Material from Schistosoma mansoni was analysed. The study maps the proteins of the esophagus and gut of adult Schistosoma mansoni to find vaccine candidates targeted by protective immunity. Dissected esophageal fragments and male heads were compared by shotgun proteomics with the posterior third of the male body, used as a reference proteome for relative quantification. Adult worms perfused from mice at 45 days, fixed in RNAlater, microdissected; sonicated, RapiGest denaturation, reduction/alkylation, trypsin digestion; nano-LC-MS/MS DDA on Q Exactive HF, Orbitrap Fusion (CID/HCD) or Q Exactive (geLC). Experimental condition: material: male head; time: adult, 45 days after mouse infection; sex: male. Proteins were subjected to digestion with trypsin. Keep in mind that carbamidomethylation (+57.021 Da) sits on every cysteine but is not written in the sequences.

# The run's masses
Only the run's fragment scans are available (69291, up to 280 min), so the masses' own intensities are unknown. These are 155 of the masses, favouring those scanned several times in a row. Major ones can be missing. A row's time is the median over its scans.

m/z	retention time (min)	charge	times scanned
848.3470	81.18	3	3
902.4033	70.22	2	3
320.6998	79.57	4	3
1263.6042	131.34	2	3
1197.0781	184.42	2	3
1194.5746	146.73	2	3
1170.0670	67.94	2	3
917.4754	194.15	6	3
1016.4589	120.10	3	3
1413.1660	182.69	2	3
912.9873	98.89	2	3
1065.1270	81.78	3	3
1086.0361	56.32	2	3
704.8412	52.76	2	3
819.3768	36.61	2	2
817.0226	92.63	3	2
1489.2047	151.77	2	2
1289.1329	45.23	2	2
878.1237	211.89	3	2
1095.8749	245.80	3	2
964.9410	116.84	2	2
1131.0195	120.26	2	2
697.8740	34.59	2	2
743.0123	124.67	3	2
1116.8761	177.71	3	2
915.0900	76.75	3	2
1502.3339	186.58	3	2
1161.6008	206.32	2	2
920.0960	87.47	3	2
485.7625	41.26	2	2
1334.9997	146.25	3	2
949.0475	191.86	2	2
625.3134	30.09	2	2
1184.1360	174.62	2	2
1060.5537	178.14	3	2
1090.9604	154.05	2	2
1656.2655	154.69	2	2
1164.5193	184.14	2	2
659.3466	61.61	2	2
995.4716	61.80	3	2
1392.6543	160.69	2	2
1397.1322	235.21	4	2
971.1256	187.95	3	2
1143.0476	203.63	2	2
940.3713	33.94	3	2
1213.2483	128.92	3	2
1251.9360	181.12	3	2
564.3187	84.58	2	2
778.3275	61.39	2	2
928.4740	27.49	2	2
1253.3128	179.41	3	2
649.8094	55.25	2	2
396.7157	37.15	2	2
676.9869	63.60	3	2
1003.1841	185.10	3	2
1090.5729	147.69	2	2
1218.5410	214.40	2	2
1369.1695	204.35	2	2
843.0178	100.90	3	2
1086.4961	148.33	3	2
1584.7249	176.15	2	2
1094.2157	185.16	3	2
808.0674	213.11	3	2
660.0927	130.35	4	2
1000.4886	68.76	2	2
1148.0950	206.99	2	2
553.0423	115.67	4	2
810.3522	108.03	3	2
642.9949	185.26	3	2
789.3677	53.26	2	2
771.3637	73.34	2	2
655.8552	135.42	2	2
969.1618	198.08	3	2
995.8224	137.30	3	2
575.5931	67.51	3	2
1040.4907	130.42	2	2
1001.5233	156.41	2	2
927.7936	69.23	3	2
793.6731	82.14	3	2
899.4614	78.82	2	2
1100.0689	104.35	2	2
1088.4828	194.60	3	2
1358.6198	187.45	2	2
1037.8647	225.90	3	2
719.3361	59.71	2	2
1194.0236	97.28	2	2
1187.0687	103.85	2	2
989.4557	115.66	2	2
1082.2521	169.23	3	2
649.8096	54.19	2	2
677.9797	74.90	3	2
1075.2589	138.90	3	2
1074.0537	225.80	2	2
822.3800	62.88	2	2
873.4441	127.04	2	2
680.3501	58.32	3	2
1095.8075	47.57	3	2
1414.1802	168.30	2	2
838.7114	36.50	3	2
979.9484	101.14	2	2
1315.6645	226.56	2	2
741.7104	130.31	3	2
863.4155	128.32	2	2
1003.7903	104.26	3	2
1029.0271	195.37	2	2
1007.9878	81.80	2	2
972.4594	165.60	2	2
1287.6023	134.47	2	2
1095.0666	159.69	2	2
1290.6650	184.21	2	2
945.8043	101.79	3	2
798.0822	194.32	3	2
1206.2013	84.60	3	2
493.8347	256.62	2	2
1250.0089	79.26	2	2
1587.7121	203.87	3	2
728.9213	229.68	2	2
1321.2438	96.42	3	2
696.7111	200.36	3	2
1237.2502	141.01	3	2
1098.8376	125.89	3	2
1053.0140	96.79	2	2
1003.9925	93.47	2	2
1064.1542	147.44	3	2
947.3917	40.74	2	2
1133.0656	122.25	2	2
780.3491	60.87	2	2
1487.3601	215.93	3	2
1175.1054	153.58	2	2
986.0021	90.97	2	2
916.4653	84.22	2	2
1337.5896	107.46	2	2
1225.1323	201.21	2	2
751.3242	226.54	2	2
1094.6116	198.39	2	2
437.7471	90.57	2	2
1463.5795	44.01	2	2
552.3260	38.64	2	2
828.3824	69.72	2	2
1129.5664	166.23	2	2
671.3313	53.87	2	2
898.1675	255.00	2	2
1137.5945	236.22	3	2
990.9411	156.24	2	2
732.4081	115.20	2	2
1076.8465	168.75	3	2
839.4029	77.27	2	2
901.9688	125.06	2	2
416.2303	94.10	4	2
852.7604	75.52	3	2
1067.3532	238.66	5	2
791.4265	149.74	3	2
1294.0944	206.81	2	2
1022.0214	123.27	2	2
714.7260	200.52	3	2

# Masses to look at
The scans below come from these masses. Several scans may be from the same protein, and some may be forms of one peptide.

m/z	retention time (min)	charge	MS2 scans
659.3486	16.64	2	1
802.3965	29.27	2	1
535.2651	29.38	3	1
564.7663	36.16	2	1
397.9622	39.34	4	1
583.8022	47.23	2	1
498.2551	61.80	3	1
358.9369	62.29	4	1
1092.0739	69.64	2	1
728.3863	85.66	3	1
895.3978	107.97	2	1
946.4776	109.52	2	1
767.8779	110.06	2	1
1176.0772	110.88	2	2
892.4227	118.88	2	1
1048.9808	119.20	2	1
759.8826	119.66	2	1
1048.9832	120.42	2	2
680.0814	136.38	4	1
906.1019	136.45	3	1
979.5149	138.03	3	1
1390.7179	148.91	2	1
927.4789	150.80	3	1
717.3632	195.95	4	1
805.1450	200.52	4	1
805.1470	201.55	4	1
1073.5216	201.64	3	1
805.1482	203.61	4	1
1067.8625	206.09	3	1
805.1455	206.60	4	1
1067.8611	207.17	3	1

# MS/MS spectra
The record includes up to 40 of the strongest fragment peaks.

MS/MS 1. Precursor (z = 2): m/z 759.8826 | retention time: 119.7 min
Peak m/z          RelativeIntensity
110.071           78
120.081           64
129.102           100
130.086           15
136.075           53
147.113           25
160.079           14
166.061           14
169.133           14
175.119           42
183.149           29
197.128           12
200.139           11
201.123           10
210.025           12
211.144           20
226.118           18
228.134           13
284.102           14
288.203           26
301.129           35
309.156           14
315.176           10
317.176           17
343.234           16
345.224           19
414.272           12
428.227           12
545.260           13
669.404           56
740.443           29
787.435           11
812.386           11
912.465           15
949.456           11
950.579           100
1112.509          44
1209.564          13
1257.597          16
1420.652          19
Likeliest peptide: MTDDGVLMLEAPVK
How sure: very likely, 90%
Fragment annotation:
129.10: y1-18
130.09: y1-17
147.11: y1
343.23: y3
414.27: y4
787.44: y7

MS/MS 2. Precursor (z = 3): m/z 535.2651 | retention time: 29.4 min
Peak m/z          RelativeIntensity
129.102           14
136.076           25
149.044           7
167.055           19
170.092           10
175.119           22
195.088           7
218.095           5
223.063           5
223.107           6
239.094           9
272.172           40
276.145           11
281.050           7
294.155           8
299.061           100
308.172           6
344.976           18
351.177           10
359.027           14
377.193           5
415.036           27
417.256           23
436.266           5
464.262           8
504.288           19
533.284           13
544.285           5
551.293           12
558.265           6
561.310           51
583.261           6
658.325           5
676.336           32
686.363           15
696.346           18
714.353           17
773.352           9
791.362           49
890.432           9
Likeliest peptide: GVHGLSYVDDGSGGKR
How sure: near certain, 99%
Fragment annotation:
129.10: a2
136.08: Y immonium
175.12: y1
195.09: internal-HG
276.15: b3-18
294.16: b3
308.17: internal-HGL
351.18: b4
417.26: y4
436.27: a5
464.26: b5
504.29: y5
533.28: b6-18
544.29: y6-17
551.29: b6
561.31: y6
658.33: y7-18
676.34: y7
686.36: a7
696.35: b7-18
714.35: b7
773.35: y8-18
791.36: y8
890.43: y9

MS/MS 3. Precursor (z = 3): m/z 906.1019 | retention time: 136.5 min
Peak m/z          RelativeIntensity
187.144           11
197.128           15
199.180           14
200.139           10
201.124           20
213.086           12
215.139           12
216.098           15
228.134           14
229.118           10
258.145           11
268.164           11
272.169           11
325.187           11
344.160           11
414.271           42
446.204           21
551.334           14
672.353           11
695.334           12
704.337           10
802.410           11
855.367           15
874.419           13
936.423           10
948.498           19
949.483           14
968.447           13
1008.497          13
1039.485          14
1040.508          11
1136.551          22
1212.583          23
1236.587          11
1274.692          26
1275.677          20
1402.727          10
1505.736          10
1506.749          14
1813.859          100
Likeliest peptide: FKPAYNPYTEPSMEIFSYHPGLK
How sure: toss-up, 60%
Fragment annotation:
414.27: y4
551.33: y5
704.34: b6-17
948.50: y8
1212.58: y21-17(2+)
1505.74: y13
1506.75: y13 iso1

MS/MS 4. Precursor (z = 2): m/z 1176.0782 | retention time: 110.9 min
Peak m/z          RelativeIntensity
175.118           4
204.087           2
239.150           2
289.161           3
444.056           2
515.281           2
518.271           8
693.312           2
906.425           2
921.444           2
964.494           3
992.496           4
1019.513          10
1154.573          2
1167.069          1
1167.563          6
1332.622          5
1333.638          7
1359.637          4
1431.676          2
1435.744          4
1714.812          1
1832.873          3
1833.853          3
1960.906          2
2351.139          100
Likeliest peptide: VRFDAQGFAPQDINVTSSENR
How sure: very likely, 90%
Fragment annotation:
175.12: y1
239.15: b2-17
289.16: y2
518.27: b4
693.31: y6
906.43: y8
921.44: b8
964.49: a9
992.50: b9
1019.51: y9
1167.07: precursor-18(2+)
1167.56: precursor-17(2+)
1332.62: b12
1359.64: y12
1833.85: y17
2351.14: precursor

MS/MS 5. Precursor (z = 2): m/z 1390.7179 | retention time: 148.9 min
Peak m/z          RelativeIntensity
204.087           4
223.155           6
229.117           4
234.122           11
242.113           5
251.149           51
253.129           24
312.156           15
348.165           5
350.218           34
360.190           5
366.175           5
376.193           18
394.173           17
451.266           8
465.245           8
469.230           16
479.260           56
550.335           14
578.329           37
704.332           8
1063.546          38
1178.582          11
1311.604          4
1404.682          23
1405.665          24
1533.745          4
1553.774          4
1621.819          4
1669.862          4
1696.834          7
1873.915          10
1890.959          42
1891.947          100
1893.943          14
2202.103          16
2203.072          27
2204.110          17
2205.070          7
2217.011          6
Likeliest peptide: LHVEVPVDPVYKPEDLFVNVDSNR
How sure: very likely, 90%
Fragment annotation:
223.16: a2
229.12: internal-VE
251.15: b2
312.16: internal-PVD
348.17: internal-HVE-18
350.22: b3
360.19: internal-PVY
366.18: internal-HVE
376.19: y3
451.27: a4
465.25: internal-HVEV
479.26: b4
550.34: a5
578.33: b5
704.33: y6
1063.55: y9
1178.58: y10
1404.68: y12
1873.92: y16-18
1891.95: y16
2203.07: y19

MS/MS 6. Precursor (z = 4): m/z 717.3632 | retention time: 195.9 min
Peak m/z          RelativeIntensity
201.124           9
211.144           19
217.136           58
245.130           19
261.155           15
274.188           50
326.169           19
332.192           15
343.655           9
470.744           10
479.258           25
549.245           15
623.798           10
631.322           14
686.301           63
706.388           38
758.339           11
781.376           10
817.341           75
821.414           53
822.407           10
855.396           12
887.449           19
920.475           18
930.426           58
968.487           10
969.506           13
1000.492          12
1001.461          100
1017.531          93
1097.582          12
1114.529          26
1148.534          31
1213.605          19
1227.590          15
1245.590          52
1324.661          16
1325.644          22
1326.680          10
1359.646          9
Likeliest peptide: ALLPLDTFSHGILENPFALMHQMDR
How sure: very likely, 90%
Fragment annotation:
326.17: internal-PLD
343.66: y5(2+)
549.25: y4
686.30: y5
817.34: y6
930.43: y7
1001.46: y8
1148.53: y9
1227.59: y10-18
1245.59: y10

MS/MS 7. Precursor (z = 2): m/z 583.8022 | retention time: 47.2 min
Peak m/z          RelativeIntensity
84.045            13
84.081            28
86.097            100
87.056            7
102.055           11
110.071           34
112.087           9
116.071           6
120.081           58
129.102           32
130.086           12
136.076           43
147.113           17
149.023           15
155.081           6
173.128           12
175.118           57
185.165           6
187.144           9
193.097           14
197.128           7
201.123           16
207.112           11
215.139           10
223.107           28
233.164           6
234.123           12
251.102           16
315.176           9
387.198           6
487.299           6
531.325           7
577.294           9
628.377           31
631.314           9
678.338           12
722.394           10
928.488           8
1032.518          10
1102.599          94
Likeliest peptide: no reliable match

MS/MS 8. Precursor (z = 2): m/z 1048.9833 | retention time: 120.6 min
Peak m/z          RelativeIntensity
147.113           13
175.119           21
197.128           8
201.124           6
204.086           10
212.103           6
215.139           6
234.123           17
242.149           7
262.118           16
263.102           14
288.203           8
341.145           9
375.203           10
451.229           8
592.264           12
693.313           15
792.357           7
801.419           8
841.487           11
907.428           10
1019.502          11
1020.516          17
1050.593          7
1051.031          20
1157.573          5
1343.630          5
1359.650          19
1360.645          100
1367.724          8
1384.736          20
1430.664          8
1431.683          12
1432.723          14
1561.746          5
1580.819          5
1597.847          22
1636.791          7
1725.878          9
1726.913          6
Likeliest peptide: FDAQGFAPQDINVTSSENR with an M+1 precursor
How sure: toss-up, 50%
Not ruled out: FDAQGFAPQ[Deamidated]DINVTSSENR (long shot, 20%); FDAQ[Deamidated]GFAPQDINVTSSENR (long shot, 10%)
Fragment annotation for the leading candidate:
175.12: y1
263.10: b2
592.26: y5
693.31: y6
1019.50: y9
1359.65: y12
1360.65: y12 iso1
1430.66: y13

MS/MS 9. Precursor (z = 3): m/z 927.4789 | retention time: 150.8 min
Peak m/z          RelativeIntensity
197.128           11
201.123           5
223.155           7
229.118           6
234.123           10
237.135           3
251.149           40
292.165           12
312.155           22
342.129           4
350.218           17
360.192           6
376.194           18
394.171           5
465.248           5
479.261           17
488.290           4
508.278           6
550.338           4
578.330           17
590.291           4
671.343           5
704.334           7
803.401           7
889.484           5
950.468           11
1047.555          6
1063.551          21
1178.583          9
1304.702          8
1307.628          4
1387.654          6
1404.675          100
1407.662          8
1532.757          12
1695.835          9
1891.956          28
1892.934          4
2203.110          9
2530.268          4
The same neutral mass as scan 5, at another charge, but 2 min later. Recurring here: scan 5's b5, y3, y6, y9, y10, y12, y16 and y19.
Likeliest peptide: LHVEVPVDPVYKPEDLFVNVDSNR
How sure: near certain, 99%
Fragment annotation:
197.13: internal-VP
201.12: internal-VE-28
223.16: a2
229.12: internal-VE
237.14: internal-HV
251.15: b2
292.17: internal-YK
312.16: internal-PVD
342.13: internal-PED
350.22: b3
360.19: internal-PVY
376.19: y3
465.25: internal-HVEV
479.26: b4
488.29: internal-PVYK
508.28: internal-PVDPV
550.34: a5
578.33: b5
590.29: y5
671.34: internal-PVDPVY
704.33: y6
803.40: y7
889.48: b8
950.47: y8
1063.55: y9
1178.58: y10
1307.63: y11
1387.65: y12-17
1404.68: y12
1532.76: y13
1695.84: y14
1891.96: y16
2203.11: y19
2530.27: y22

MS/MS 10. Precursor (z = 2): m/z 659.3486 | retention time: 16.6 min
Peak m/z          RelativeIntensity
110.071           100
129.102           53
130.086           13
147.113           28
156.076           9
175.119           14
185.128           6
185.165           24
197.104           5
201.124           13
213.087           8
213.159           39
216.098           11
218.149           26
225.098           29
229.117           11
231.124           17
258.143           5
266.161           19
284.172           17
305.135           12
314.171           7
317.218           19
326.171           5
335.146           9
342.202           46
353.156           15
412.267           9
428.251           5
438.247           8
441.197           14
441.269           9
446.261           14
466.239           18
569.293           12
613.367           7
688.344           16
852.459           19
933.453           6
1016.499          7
Likeliest peptide: HSQIPDIDKHK
How sure: near certain, 99%
Fragment annotation:
110.07: H immonium
129.10: y1-18
130.09: y1-17
147.11: y1
197.10: a2
225.10: b2
266.16: y2-18
284.17: y2
326.17: internal-IPD
335.15: b3-18
353.16: b3
412.27: y3
438.25: a4
441.20: internal-PDID
466.24: b4
569.29: internal-PDIDK
852.46: y7

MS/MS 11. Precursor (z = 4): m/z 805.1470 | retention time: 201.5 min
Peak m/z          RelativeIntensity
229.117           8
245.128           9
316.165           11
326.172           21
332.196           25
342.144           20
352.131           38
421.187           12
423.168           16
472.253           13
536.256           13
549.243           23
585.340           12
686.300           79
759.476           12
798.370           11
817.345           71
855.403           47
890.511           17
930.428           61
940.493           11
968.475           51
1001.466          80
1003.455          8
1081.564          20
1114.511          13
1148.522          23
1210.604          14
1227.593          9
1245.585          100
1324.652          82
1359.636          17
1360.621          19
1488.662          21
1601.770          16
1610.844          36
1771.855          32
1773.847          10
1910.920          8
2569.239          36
Compared with scan 6, this peptide measures about 351.14 Da heavier. The peaks in common include that scan's y4, y5, y6, y7, y8, y9 and y10.
Likeliest peptide: GM[Oxidation]FALLPLDTFSHGILENPFALMHQMDR
How sure: near certain, 99%
Fragment annotation:
229.12: internal-LD
245.13: internal-PF
316.17: internal-PFA
326.17: internal-PLD
332.20: internal-FAL
352.13: b3
421.19: y3
423.17: b4
472.25: b5-64
536.26: b5
549.24: y4
585.34: b6-64
686.30: y5
817.35: y6
930.43: y7
1001.47: y8
1148.52: y9
1227.59: y10-18
1245.59: y10
1359.64: y11
1488.66: y12
1601.77: y13
1771.86: y15
2569.24: y22

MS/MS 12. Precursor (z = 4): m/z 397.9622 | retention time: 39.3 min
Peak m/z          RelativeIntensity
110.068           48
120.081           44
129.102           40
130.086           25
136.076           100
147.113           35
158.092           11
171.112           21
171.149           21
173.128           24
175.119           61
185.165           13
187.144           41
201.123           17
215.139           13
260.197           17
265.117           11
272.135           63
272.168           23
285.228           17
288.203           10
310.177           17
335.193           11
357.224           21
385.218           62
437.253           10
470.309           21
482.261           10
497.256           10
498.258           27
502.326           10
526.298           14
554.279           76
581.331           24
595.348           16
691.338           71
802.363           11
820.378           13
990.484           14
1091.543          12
Likeliest peptide: RDLLTGLEHGGGAHR
How sure: near certain, 99%
Fragment annotation:
158.09: y1-17
171.11: internal-GL
175.12: y1
187.14: internal-LT-28
215.14: internal-LT
272.14: b2
357.22: a3
385.22: b3
497.26: y5
554.28: y6
691.34: y7
802.36: y8-18
820.38: y8
990.48: y10

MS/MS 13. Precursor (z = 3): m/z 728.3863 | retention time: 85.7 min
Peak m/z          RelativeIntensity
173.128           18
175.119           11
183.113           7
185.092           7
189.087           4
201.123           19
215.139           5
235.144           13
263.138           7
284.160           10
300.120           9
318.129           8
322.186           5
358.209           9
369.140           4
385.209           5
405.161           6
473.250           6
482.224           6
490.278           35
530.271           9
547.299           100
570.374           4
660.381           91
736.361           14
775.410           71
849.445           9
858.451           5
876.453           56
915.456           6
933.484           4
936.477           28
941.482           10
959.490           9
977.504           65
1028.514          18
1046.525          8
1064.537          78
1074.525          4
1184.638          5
Likeliest peptide: VDQNQSLTLNESGQVAVRPK
How sure: toss-up, 60%
Fragment annotation:
570.37: y5
1184.64: y11

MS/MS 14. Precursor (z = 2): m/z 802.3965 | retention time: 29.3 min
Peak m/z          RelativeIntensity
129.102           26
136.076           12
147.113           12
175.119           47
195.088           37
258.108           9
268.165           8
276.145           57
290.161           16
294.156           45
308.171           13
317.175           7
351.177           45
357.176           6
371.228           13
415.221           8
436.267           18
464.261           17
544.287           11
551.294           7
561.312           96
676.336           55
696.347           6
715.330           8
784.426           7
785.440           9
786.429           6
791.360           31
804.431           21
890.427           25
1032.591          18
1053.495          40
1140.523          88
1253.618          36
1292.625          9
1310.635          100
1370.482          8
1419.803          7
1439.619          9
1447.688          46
Same neutral mass as scan 2, in a different charge state and at about the same time. Shared peaks include that scan's b4, b5, b6, y1, y6, y7, y8 and y9.
Likeliest peptide: GVHGLSYVDDGSGGKR
How sure: near certain, 99%
Fragment annotation:
129.10: a2
136.08: Y immonium
175.12: y1
195.09: internal-HG
276.15: b3-18
294.16: b3
308.17: internal-HGL
351.18: b4
436.27: a5
464.26: b5
544.29: y6-17
551.29: b6
561.31: y6
676.34: y7
696.35: b7-18
715.33: b15(2+)
791.36: y8
890.43: y9
1053.50: y10
1140.52: y11
1253.62: y12
1292.63: y13-18
1310.64: y13
1447.69: y14

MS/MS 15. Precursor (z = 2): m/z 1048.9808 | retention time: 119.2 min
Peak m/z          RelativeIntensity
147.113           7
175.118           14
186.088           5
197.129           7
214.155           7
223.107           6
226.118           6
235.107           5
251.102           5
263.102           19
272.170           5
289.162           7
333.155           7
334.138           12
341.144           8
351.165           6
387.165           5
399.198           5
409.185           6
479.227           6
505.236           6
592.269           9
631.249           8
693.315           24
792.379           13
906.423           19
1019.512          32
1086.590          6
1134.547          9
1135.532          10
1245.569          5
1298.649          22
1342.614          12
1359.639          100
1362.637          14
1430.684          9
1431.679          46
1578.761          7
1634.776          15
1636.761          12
Likeliest peptide: FDAQGFAPQDINVTSSENR with an M+1 precursor
How sure: toss-up, 50%
Not ruled out: FDAQ[Deamidated]GFAPQDINVTSSENR (toss-up, 40%)
Fragment annotation for the leading candidate:
175.12: y1
186.09: internal-QG
226.12: internal-PQ
235.11: a2
263.10: b2
289.16: y2
333.16: internal-QGF
334.14: b3
341.14: internal-PQD
505.24: y4
592.27: y5
693.32: y6
792.38: y7
906.42: y8
1019.51: y9
1134.55: y10
1245.57: y11-17
1342.61: y12-17
1359.64: y12
1430.68: y13
1431.68: y13 iso1
1634.78: y15

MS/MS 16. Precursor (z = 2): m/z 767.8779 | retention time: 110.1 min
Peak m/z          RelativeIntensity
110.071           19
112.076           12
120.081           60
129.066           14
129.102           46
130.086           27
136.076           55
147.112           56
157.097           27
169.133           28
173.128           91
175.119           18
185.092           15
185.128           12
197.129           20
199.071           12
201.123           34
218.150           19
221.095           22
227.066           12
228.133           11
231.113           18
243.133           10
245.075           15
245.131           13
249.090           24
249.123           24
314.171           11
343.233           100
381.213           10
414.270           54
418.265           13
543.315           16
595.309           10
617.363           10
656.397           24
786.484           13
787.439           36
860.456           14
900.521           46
Against scan 1, the neutral mass is about 15.99 Da heavier. Recurring here: scan 1's y1, y3, y4 and y7.
Likeliest peptide: M[Oxidation]TDDGVLMLEAPVK
How sure: near certain, 99%
Fragment annotation:
129.10: y1-18
130.09: y1-17
147.11: y1
185.09: b2-64
221.10: a2
249.09: b2
314.17: internal-LEA
343.23: y3
414.27: y4
543.32: y5
656.40: y6
787.44: y7
900.52: y8

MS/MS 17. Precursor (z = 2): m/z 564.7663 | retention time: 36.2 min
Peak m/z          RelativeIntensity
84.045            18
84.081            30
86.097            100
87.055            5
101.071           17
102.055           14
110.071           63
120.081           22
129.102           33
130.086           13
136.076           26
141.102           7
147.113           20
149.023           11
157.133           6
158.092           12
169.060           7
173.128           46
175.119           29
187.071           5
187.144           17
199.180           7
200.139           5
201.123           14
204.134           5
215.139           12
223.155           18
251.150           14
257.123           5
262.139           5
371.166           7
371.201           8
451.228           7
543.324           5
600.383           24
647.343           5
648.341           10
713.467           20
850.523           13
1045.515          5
Likeliest peptide: TVETCYIDK
How sure: very likely, 90%
Fragment annotation:
84.05: E-18 immonium
84.08: K-17 immonium
86.10: L/I immonium
102.06: E immonium
129.10: y1-18
130.09: y1-17
136.08: Y immonium
147.11: y1
173.13: a2
201.12: b2
262.14: y2

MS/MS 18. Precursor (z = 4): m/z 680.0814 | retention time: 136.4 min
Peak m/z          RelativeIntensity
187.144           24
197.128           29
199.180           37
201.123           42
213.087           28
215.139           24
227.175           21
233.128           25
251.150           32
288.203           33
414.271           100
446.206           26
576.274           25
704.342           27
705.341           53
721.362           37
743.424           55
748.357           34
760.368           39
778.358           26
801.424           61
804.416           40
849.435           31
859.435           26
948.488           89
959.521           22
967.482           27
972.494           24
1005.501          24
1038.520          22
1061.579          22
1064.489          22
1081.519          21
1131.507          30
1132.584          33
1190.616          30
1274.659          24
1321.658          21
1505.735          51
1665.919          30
Likeliest peptide: FKPAYNPYTEPSMEIFSYHPGLK with an M+1 precursor
How sure: very likely, 90%
Fragment annotation:
414.27: y4
446.21: internal-PAYN
704.34: b6-17
705.34: b6-17 iso1
721.36: b6
801.42: y7
948.49: y8
1061.58: y9
1190.62: y10
1321.66: y11
1505.74: y13

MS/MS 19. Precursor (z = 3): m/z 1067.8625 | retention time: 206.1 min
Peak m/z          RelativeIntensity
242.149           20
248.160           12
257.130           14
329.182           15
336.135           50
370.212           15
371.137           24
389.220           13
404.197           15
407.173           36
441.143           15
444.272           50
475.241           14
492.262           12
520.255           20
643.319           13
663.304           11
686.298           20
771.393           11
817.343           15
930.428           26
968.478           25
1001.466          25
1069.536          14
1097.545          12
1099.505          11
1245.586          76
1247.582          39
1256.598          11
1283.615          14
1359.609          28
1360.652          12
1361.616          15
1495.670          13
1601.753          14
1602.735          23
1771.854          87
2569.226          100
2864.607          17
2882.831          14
Relative to scan 11, this peptide measures about 15.99 Da lighter. Recurring here: that scan's y6, y7, y8, y10, y11, y13, y15 and y22. Shifted by that mass: scan 11's b3 to 336.14, b4 to 407.17, b5 to 520.26.
Likeliest peptide: GMFALLPLDTFSHGILENPFALMHQMDR
How sure: very likely, 90%
Fragment annotation:
336.14: b3
407.17: b4
492.26: a5
520.26: b5
686.30: y5
817.34: y6
930.43: y7
1001.47: y8
1245.59: y10
1359.61: y11
1601.75: y13
1771.85: y15
2569.23: y22

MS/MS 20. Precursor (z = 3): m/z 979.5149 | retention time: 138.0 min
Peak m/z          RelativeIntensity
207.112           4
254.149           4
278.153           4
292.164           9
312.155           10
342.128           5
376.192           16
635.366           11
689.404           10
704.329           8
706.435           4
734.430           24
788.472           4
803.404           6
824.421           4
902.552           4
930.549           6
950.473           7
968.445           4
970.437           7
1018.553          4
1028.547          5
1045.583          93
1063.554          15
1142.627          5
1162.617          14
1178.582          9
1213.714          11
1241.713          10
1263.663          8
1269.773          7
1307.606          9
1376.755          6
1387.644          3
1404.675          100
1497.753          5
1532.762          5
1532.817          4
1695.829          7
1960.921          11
Against scan 5, the neutral mass is about 156.10 Da heavier. Shared peaks include scan 5's y3, y6, y9, y10 and y12. Shifted by that mass: that scan's b4 to 635.37 (b5 here), b5 to 734.43 (b6 here).
Likeliest peptide: RLHVEVPVDPVYKPEDLFVNVDSNR
How sure: near certain, 99%
Fragment annotation:
292.16: internal-YK
312.16: internal-PVD
342.13: internal-PED
376.19: y3
635.37: b5
704.33: y6
706.44: a6
734.43: b6
803.40: y7
902.55: a8
930.55: b8
950.47: y8
1028.55: b9-17
1045.58: b9
1063.55: y9
1142.63: b10
1178.58: y10
1241.71: b11
1307.61: y11
1387.64: y12-17
1404.68: y12
1532.76: y13
1695.83: y14

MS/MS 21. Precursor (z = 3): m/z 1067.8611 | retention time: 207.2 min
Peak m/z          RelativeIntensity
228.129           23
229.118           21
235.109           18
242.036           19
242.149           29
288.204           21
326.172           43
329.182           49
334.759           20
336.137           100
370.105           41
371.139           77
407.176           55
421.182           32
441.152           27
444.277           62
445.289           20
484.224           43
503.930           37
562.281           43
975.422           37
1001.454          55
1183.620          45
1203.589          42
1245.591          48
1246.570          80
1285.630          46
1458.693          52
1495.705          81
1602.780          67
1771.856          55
Same precursor as scan 19. The peaks in common include scan 19's b3, b4, y8, y10 and y15.
Likeliest peptide: GMFALLPLDTFSHGILENPFALMHQMDR
How sure: toss-up, 60%
Fragment annotation:
326.17: internal-PLD
336.14: b3
407.18: b4
421.18: y3
1001.45: y8
1245.59: y10
1771.86: y15

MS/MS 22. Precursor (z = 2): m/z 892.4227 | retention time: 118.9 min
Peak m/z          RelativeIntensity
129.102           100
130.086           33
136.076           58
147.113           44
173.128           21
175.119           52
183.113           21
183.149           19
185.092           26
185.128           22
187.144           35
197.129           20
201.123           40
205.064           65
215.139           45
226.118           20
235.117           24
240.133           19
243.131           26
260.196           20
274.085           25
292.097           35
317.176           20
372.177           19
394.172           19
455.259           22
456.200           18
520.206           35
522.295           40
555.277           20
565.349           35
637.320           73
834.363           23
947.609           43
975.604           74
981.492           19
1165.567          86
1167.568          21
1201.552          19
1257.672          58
Likeliest peptide: M[Oxidation]GSLDVPSTGSVN[Deamidated]DFLK
How sure: near certain, 99%
Fragment annotation:
129.10: y1-18
130.09: y1-17
147.11: y1
205.06: b2
260.20: y2
274.09: b3-18
292.10: b3
520.21: b5
522.30: y4
555.28: b6-64
637.32: y5
981.49: y9
1165.57: y11

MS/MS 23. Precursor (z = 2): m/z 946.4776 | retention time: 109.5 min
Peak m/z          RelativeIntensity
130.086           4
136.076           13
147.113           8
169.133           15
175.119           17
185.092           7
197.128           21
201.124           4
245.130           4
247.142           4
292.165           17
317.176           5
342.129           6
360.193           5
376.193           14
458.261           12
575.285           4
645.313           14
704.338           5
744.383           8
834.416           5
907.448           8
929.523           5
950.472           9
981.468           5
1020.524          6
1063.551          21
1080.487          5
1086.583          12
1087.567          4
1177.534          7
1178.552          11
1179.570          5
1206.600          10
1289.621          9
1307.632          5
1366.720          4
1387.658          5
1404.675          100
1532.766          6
Against scan 9, this peptide measures about 888.47 Da lighter. The peaks in common include that scan's y3, y6, y8, y9, y11, y12 and y13.
Likeliest peptide: PVYKPEDLFVNVDSNR
How sure: near certain, 99%
Fragment annotation:
136.08: Y immonium
169.13: a2
175.12: y1
197.13: b2
247.14: internal-FV
292.17: internal-YK
342.13: internal-PED
360.19: b3
376.19: y3
645.31: y11-18(2+)
704.34: y6
950.47: y8
1063.55: y9
1289.62: y11-18
1307.63: y11
1387.66: y12-17
1404.68: y12
1532.77: y13

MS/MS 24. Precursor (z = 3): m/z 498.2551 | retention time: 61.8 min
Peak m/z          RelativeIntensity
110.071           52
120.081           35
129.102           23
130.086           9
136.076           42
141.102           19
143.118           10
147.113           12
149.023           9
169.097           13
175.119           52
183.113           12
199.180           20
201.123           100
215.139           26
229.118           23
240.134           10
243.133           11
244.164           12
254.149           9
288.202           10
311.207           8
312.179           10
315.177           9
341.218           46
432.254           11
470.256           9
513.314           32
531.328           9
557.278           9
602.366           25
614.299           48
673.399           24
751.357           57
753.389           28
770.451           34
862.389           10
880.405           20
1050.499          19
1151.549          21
Likeliest peptide: DLLTGLEHGSGTHR
How sure: near certain, 99%
Fragment annotation:
110.07: H immonium
175.12: y1
201.12: a2
215.14: internal-LT
229.12: b2
243.13: internal-LE
312.18: y2
557.28: y5
614.30: y6
751.36: y7
862.39: y8-18
880.41: y8
1050.50: y10
1151.55: y11

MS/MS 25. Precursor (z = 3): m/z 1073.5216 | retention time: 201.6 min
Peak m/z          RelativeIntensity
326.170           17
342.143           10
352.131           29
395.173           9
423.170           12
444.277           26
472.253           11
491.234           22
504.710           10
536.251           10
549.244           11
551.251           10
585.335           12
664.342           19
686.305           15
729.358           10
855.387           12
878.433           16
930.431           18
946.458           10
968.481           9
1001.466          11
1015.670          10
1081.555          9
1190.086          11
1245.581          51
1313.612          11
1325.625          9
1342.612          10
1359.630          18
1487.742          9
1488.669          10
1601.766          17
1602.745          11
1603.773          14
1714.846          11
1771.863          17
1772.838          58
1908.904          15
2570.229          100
Likeliest peptide: GM[Oxidation]FALLPLDTFSHGILENPFALMHQMDR with an M+1 precursor
How sure: near certain, 99%
Fragment annotation:
326.17: internal-PLD
352.13: b3
395.17: a4
423.17: b4
472.25: b5-64
536.25: b5
549.24: y4
585.34: b6-64
686.31: y5
930.43: y7
946.46: y16-17(2+)
1001.47: y8
1245.58: y10
1342.61: y11-17
1359.63: y11
1488.67: y12
1601.77: y13
1714.85: y14
1771.86: y15
1908.90: y16

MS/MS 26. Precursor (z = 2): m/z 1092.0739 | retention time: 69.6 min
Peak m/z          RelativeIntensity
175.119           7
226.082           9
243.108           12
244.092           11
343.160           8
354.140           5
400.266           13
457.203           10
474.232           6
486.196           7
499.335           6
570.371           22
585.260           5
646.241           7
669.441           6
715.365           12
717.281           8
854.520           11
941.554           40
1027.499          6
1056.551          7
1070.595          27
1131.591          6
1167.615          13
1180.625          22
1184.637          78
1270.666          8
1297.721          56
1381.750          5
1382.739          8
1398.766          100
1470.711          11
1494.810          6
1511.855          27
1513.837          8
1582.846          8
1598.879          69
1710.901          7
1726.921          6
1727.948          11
Likeliest peptide: VDQNQSLTLNESGQVAVRPK
How sure: near certain, 99%
Fragment annotation:
243.11: internal-QN
244.09: internal-DQ
343.16: b3
400.27: y3
457.20: b4
486.20: internal-DQNQ
499.34: y4
570.37: y5
585.26: b5
669.44: y6
854.52: y8
941.55: y9
1070.60: y10
1167.62: y11-17
1184.64: y11
1297.72: y12
1381.75: y13-17
1398.77: y13
1494.81: y14-17
1511.86: y14
1598.88: y15

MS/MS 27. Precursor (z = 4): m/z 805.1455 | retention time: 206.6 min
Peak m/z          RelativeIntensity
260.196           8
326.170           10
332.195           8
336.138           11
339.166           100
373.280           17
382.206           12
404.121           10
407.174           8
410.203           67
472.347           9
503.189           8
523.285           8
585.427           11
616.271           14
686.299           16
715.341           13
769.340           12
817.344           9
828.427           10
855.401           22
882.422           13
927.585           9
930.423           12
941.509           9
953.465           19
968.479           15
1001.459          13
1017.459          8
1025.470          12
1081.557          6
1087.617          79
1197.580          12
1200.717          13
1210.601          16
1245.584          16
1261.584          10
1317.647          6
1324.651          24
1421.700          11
Same precursor as scan 11, but 5 min later. The peaks in common include scan 11's y5, y6, y7, y8 and y10.
Likeliest peptide: GM[Oxidation]FALLPLDTFSHGILENPFALMHQMDR
How sure: toss-up, 50%
Fragment annotation:
686.30: y5
817.34: y6
930.42: y7
1001.46: y8
1245.58: y10

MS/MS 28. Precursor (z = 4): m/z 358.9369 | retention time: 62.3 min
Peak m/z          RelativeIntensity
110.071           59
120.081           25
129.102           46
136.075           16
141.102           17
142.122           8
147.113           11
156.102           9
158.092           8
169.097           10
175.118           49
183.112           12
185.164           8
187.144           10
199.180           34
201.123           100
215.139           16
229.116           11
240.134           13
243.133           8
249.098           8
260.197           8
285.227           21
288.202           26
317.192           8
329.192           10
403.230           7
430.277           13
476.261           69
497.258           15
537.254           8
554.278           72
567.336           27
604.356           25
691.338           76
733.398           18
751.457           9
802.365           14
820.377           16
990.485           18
Relative to scan 12, this peptide measures about 156.10 Da lighter. Shared peaks include scan 12's y1, y5, y6, y7, y8 and y10. Shifted by that mass: scan 12's b3 to 229.12 (b2 here).
Likeliest peptide: DLLTGLEHGGGAHR
How sure: near certain, 99%
Fragment annotation:
110.07: H immonium
158.09: y1-17
175.12: y1
187.14: internal-LT-28
201.12: a2
215.14: internal-LT
229.12: b2
243.13: internal-LE
497.26: y5
537.25: y6-17
554.28: y6
691.34: y7
802.37: y8-18
820.38: y8
990.49: y10

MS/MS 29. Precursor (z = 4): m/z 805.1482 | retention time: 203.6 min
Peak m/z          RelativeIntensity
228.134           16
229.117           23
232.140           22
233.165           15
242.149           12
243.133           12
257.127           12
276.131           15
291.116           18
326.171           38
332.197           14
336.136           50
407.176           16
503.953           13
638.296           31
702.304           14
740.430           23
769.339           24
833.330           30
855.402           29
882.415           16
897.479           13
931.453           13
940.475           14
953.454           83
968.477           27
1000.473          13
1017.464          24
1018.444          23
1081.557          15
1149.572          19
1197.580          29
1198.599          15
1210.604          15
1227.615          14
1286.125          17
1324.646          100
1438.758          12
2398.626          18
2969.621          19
Compared with scan 19, the neutral mass is about 16.00 Da heavier. Shared peaks include that scan's b3 and b4. Moved by the same mass: that scan's y5 to 702.30, y6 to 833.33, y8 to 1017.46.
Likeliest peptide: GMFALLPLDTFSHGILENPFALMHQM[Oxidation]DR
How sure: toss-up, 55%
Fragment annotation:
336.14: b3
407.18: b4
702.30: y5
769.34: y6-64
833.33: y6
1017.46: y8
1197.58: y10-64

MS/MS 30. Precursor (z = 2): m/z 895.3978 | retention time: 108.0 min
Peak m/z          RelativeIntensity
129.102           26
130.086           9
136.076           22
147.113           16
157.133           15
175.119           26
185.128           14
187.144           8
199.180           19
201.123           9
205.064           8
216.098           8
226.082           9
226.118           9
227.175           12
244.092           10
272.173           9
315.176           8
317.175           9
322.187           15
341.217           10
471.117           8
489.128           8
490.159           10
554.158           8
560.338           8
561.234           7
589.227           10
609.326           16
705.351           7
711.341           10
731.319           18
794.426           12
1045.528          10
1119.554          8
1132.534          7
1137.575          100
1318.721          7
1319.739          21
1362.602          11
Likeliest peptide: M[Oxidation]GSM[Oxidation]DVPSTGSVSDFLK
How sure: very likely, 90%
Fragment annotation:
129.10: y1-18
130.09: y1-17
147.11: y1
205.06: b2
490.16: b5-64
554.16: b5
589.23: b6-64
609.33: y5
1137.58: y11

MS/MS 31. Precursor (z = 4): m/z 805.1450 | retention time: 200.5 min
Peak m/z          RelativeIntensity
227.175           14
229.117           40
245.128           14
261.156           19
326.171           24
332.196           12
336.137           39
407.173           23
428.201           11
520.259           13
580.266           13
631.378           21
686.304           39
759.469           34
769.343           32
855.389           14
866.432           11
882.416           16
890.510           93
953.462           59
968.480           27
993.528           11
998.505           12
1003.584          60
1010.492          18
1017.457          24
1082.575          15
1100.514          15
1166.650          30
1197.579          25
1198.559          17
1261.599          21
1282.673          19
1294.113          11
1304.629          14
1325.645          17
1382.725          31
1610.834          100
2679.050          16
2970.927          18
Against scan 19, the neutral mass is about 15.99 Da heavier. Shared peaks include that scan's b3, b4, b5 and y5. Moved by the same mass: scan 19's y8 to 1017.46, y10 to 1261.60.
Likeliest peptide: GMFALLPLDTFSHGILENPFALM[Oxidation]HQMDR
How sure: very likely, 90%
Fragment annotation:
336.14: b3
407.17: b4
520.26: b5
686.30: y5
769.34: y6-64
953.46: y8-64
1010.49: y26(3+)
1017.46: y8
1197.58: y10-64
1261.60: y10
Probable second peptide in the scan: DLTDYLMKILTER, 2+, precursor 805.93. Ions: b2 229.12, y5 631.38, y6 759.47, y7 890.51, y9 1166.65, y11 1382.73

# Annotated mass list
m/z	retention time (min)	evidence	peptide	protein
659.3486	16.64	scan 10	HSQIPDIDKHK	Putative gaba(A) receptor-associated protein (G4VLS0)
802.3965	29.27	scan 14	GVHGLSYVDDGSGGKR	Major egg antigen (P12812)
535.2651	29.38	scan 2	GVHGLSYVDDGSGGKR	Major egg antigen (P12812)
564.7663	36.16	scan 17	TVETCYIDK	phenylalanine--tRNA ligase (A0A5K4F604)
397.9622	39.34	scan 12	RDLLTGLEHGGGAHR	Major egg antigen (P12812)
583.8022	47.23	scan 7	unassigned	-
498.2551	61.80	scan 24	DLLTGLEHGSGTHR	a variant or close relative of Major egg antigen (P12812)
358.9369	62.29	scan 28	DLLTGLEHGGGAHR	Major egg antigen (P12812)
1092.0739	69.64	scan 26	VDQNQSLTLNESGQVAVRPK	Major egg antigen (P12812)
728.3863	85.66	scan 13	VDQNQSLTLNESGQVAVRPK (uncertain)	Major egg antigen (P12812), if the peptide is right
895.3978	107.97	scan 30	M[Oxidation]GSM[Oxidation]DVPSTGSVSDFLK	a variant or close relative of Major egg antigen (P12812)
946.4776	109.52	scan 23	PVYKPEDLFVNVDSNR	Major egg antigen (P12812)
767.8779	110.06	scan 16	M[Oxidation]TDDGVLMLEAPVK	Major egg antigen (P12812)
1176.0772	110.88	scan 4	VRFDAQGFAPQDINVTSSENR	Major egg antigen (P12812)
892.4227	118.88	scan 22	M[Oxidation]GSLDVPSTGSVN[Deamidated]DFLK	Major egg antigen (P12812)
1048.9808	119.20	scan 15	FDAQGFAPQDINVTSSENR with an M+1 precursor (modification uncertain)	Major egg antigen (P12812)
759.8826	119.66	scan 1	MTDDGVLMLEAPVK	Major egg antigen (P12812)
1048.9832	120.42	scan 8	FDAQGFAPQDINVTSSENR with an M+1 precursor (modification uncertain)	Major egg antigen (P12812)
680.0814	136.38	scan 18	FKPAYNPYTEPSMEIFSYHPGLK with an M+1 precursor	phenylalanine--tRNA ligase (A0A5K4F604)
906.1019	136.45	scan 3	FKPAYNPYTEPSMEIFSYHPGLK (uncertain)	phenylalanine--tRNA ligase (A0A5K4F604), if the peptide is right
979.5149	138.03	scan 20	RLHVEVPVDPVYKPEDLFVNVDSNR	a variant or close relative of Major egg antigen (P12812)
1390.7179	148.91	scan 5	LHVEVPVDPVYKPEDLFVNVDSNR	a variant or close relative of Major egg antigen (P12812)
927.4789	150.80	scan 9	LHVEVPVDPVYKPEDLFVNVDSNR	a variant or close relative of Major egg antigen (P12812)
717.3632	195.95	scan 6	ALLPLDTFSHGILENPFALMHQMDR	a variant or close relative of Major egg antigen (P12812)
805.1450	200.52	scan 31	GMFALLPLDTFSHGILENPFALM[Oxidation]HQMDR	a variant or close relative of Major egg antigen (P12812)
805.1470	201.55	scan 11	GM[Oxidation]FALLPLDTFSHGILENPFALMHQMDR	a variant or close relative of Major egg antigen (P12812)
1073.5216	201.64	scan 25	GM[Oxidation]FALLPLDTFSHGILENPFALMHQMDR with an M+1 precursor	a variant or close relative of Major egg antigen (P12812)
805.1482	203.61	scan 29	GMFALLPLDTFSHGILENPFALMHQM[Oxidation]DR (uncertain)	a variant or close relative of Major egg antigen (P12812), if the peptide is right
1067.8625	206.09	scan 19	GMFALLPLDTFSHGILENPFALMHQMDR	a variant or close relative of Major egg antigen (P12812)
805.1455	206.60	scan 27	GM[Oxidation]FALLPLDTFSHGILENPFALMHQMDR (uncertain)	a variant or close relative of Major egg antigen (P12812), if the peptide is right
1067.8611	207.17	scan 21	GMFALLPLDTFSHGILENPFALMHQMDR (uncertain)	a variant or close relative of Major egg antigen (P12812), if the peptide is right

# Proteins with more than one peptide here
- Scans 1, 2, 4, 5, 6, 8, 9, 11, 12, 14, 15, 16, 19, 20, 22, 23, 24, 25, 26, 28, 30 and 31: 15 peptides of Major egg antigen (P12812) or of its close relatives. Scans 13, 21, 27 and 29 may belong here too.
- Scans 17 and 18: 2 peptides of phenylalanine--tRNA ligase (A0A5K4F604). These scans cover residues 286-294 and 404-426 of its 497 residues. Scan 3 may belong here too.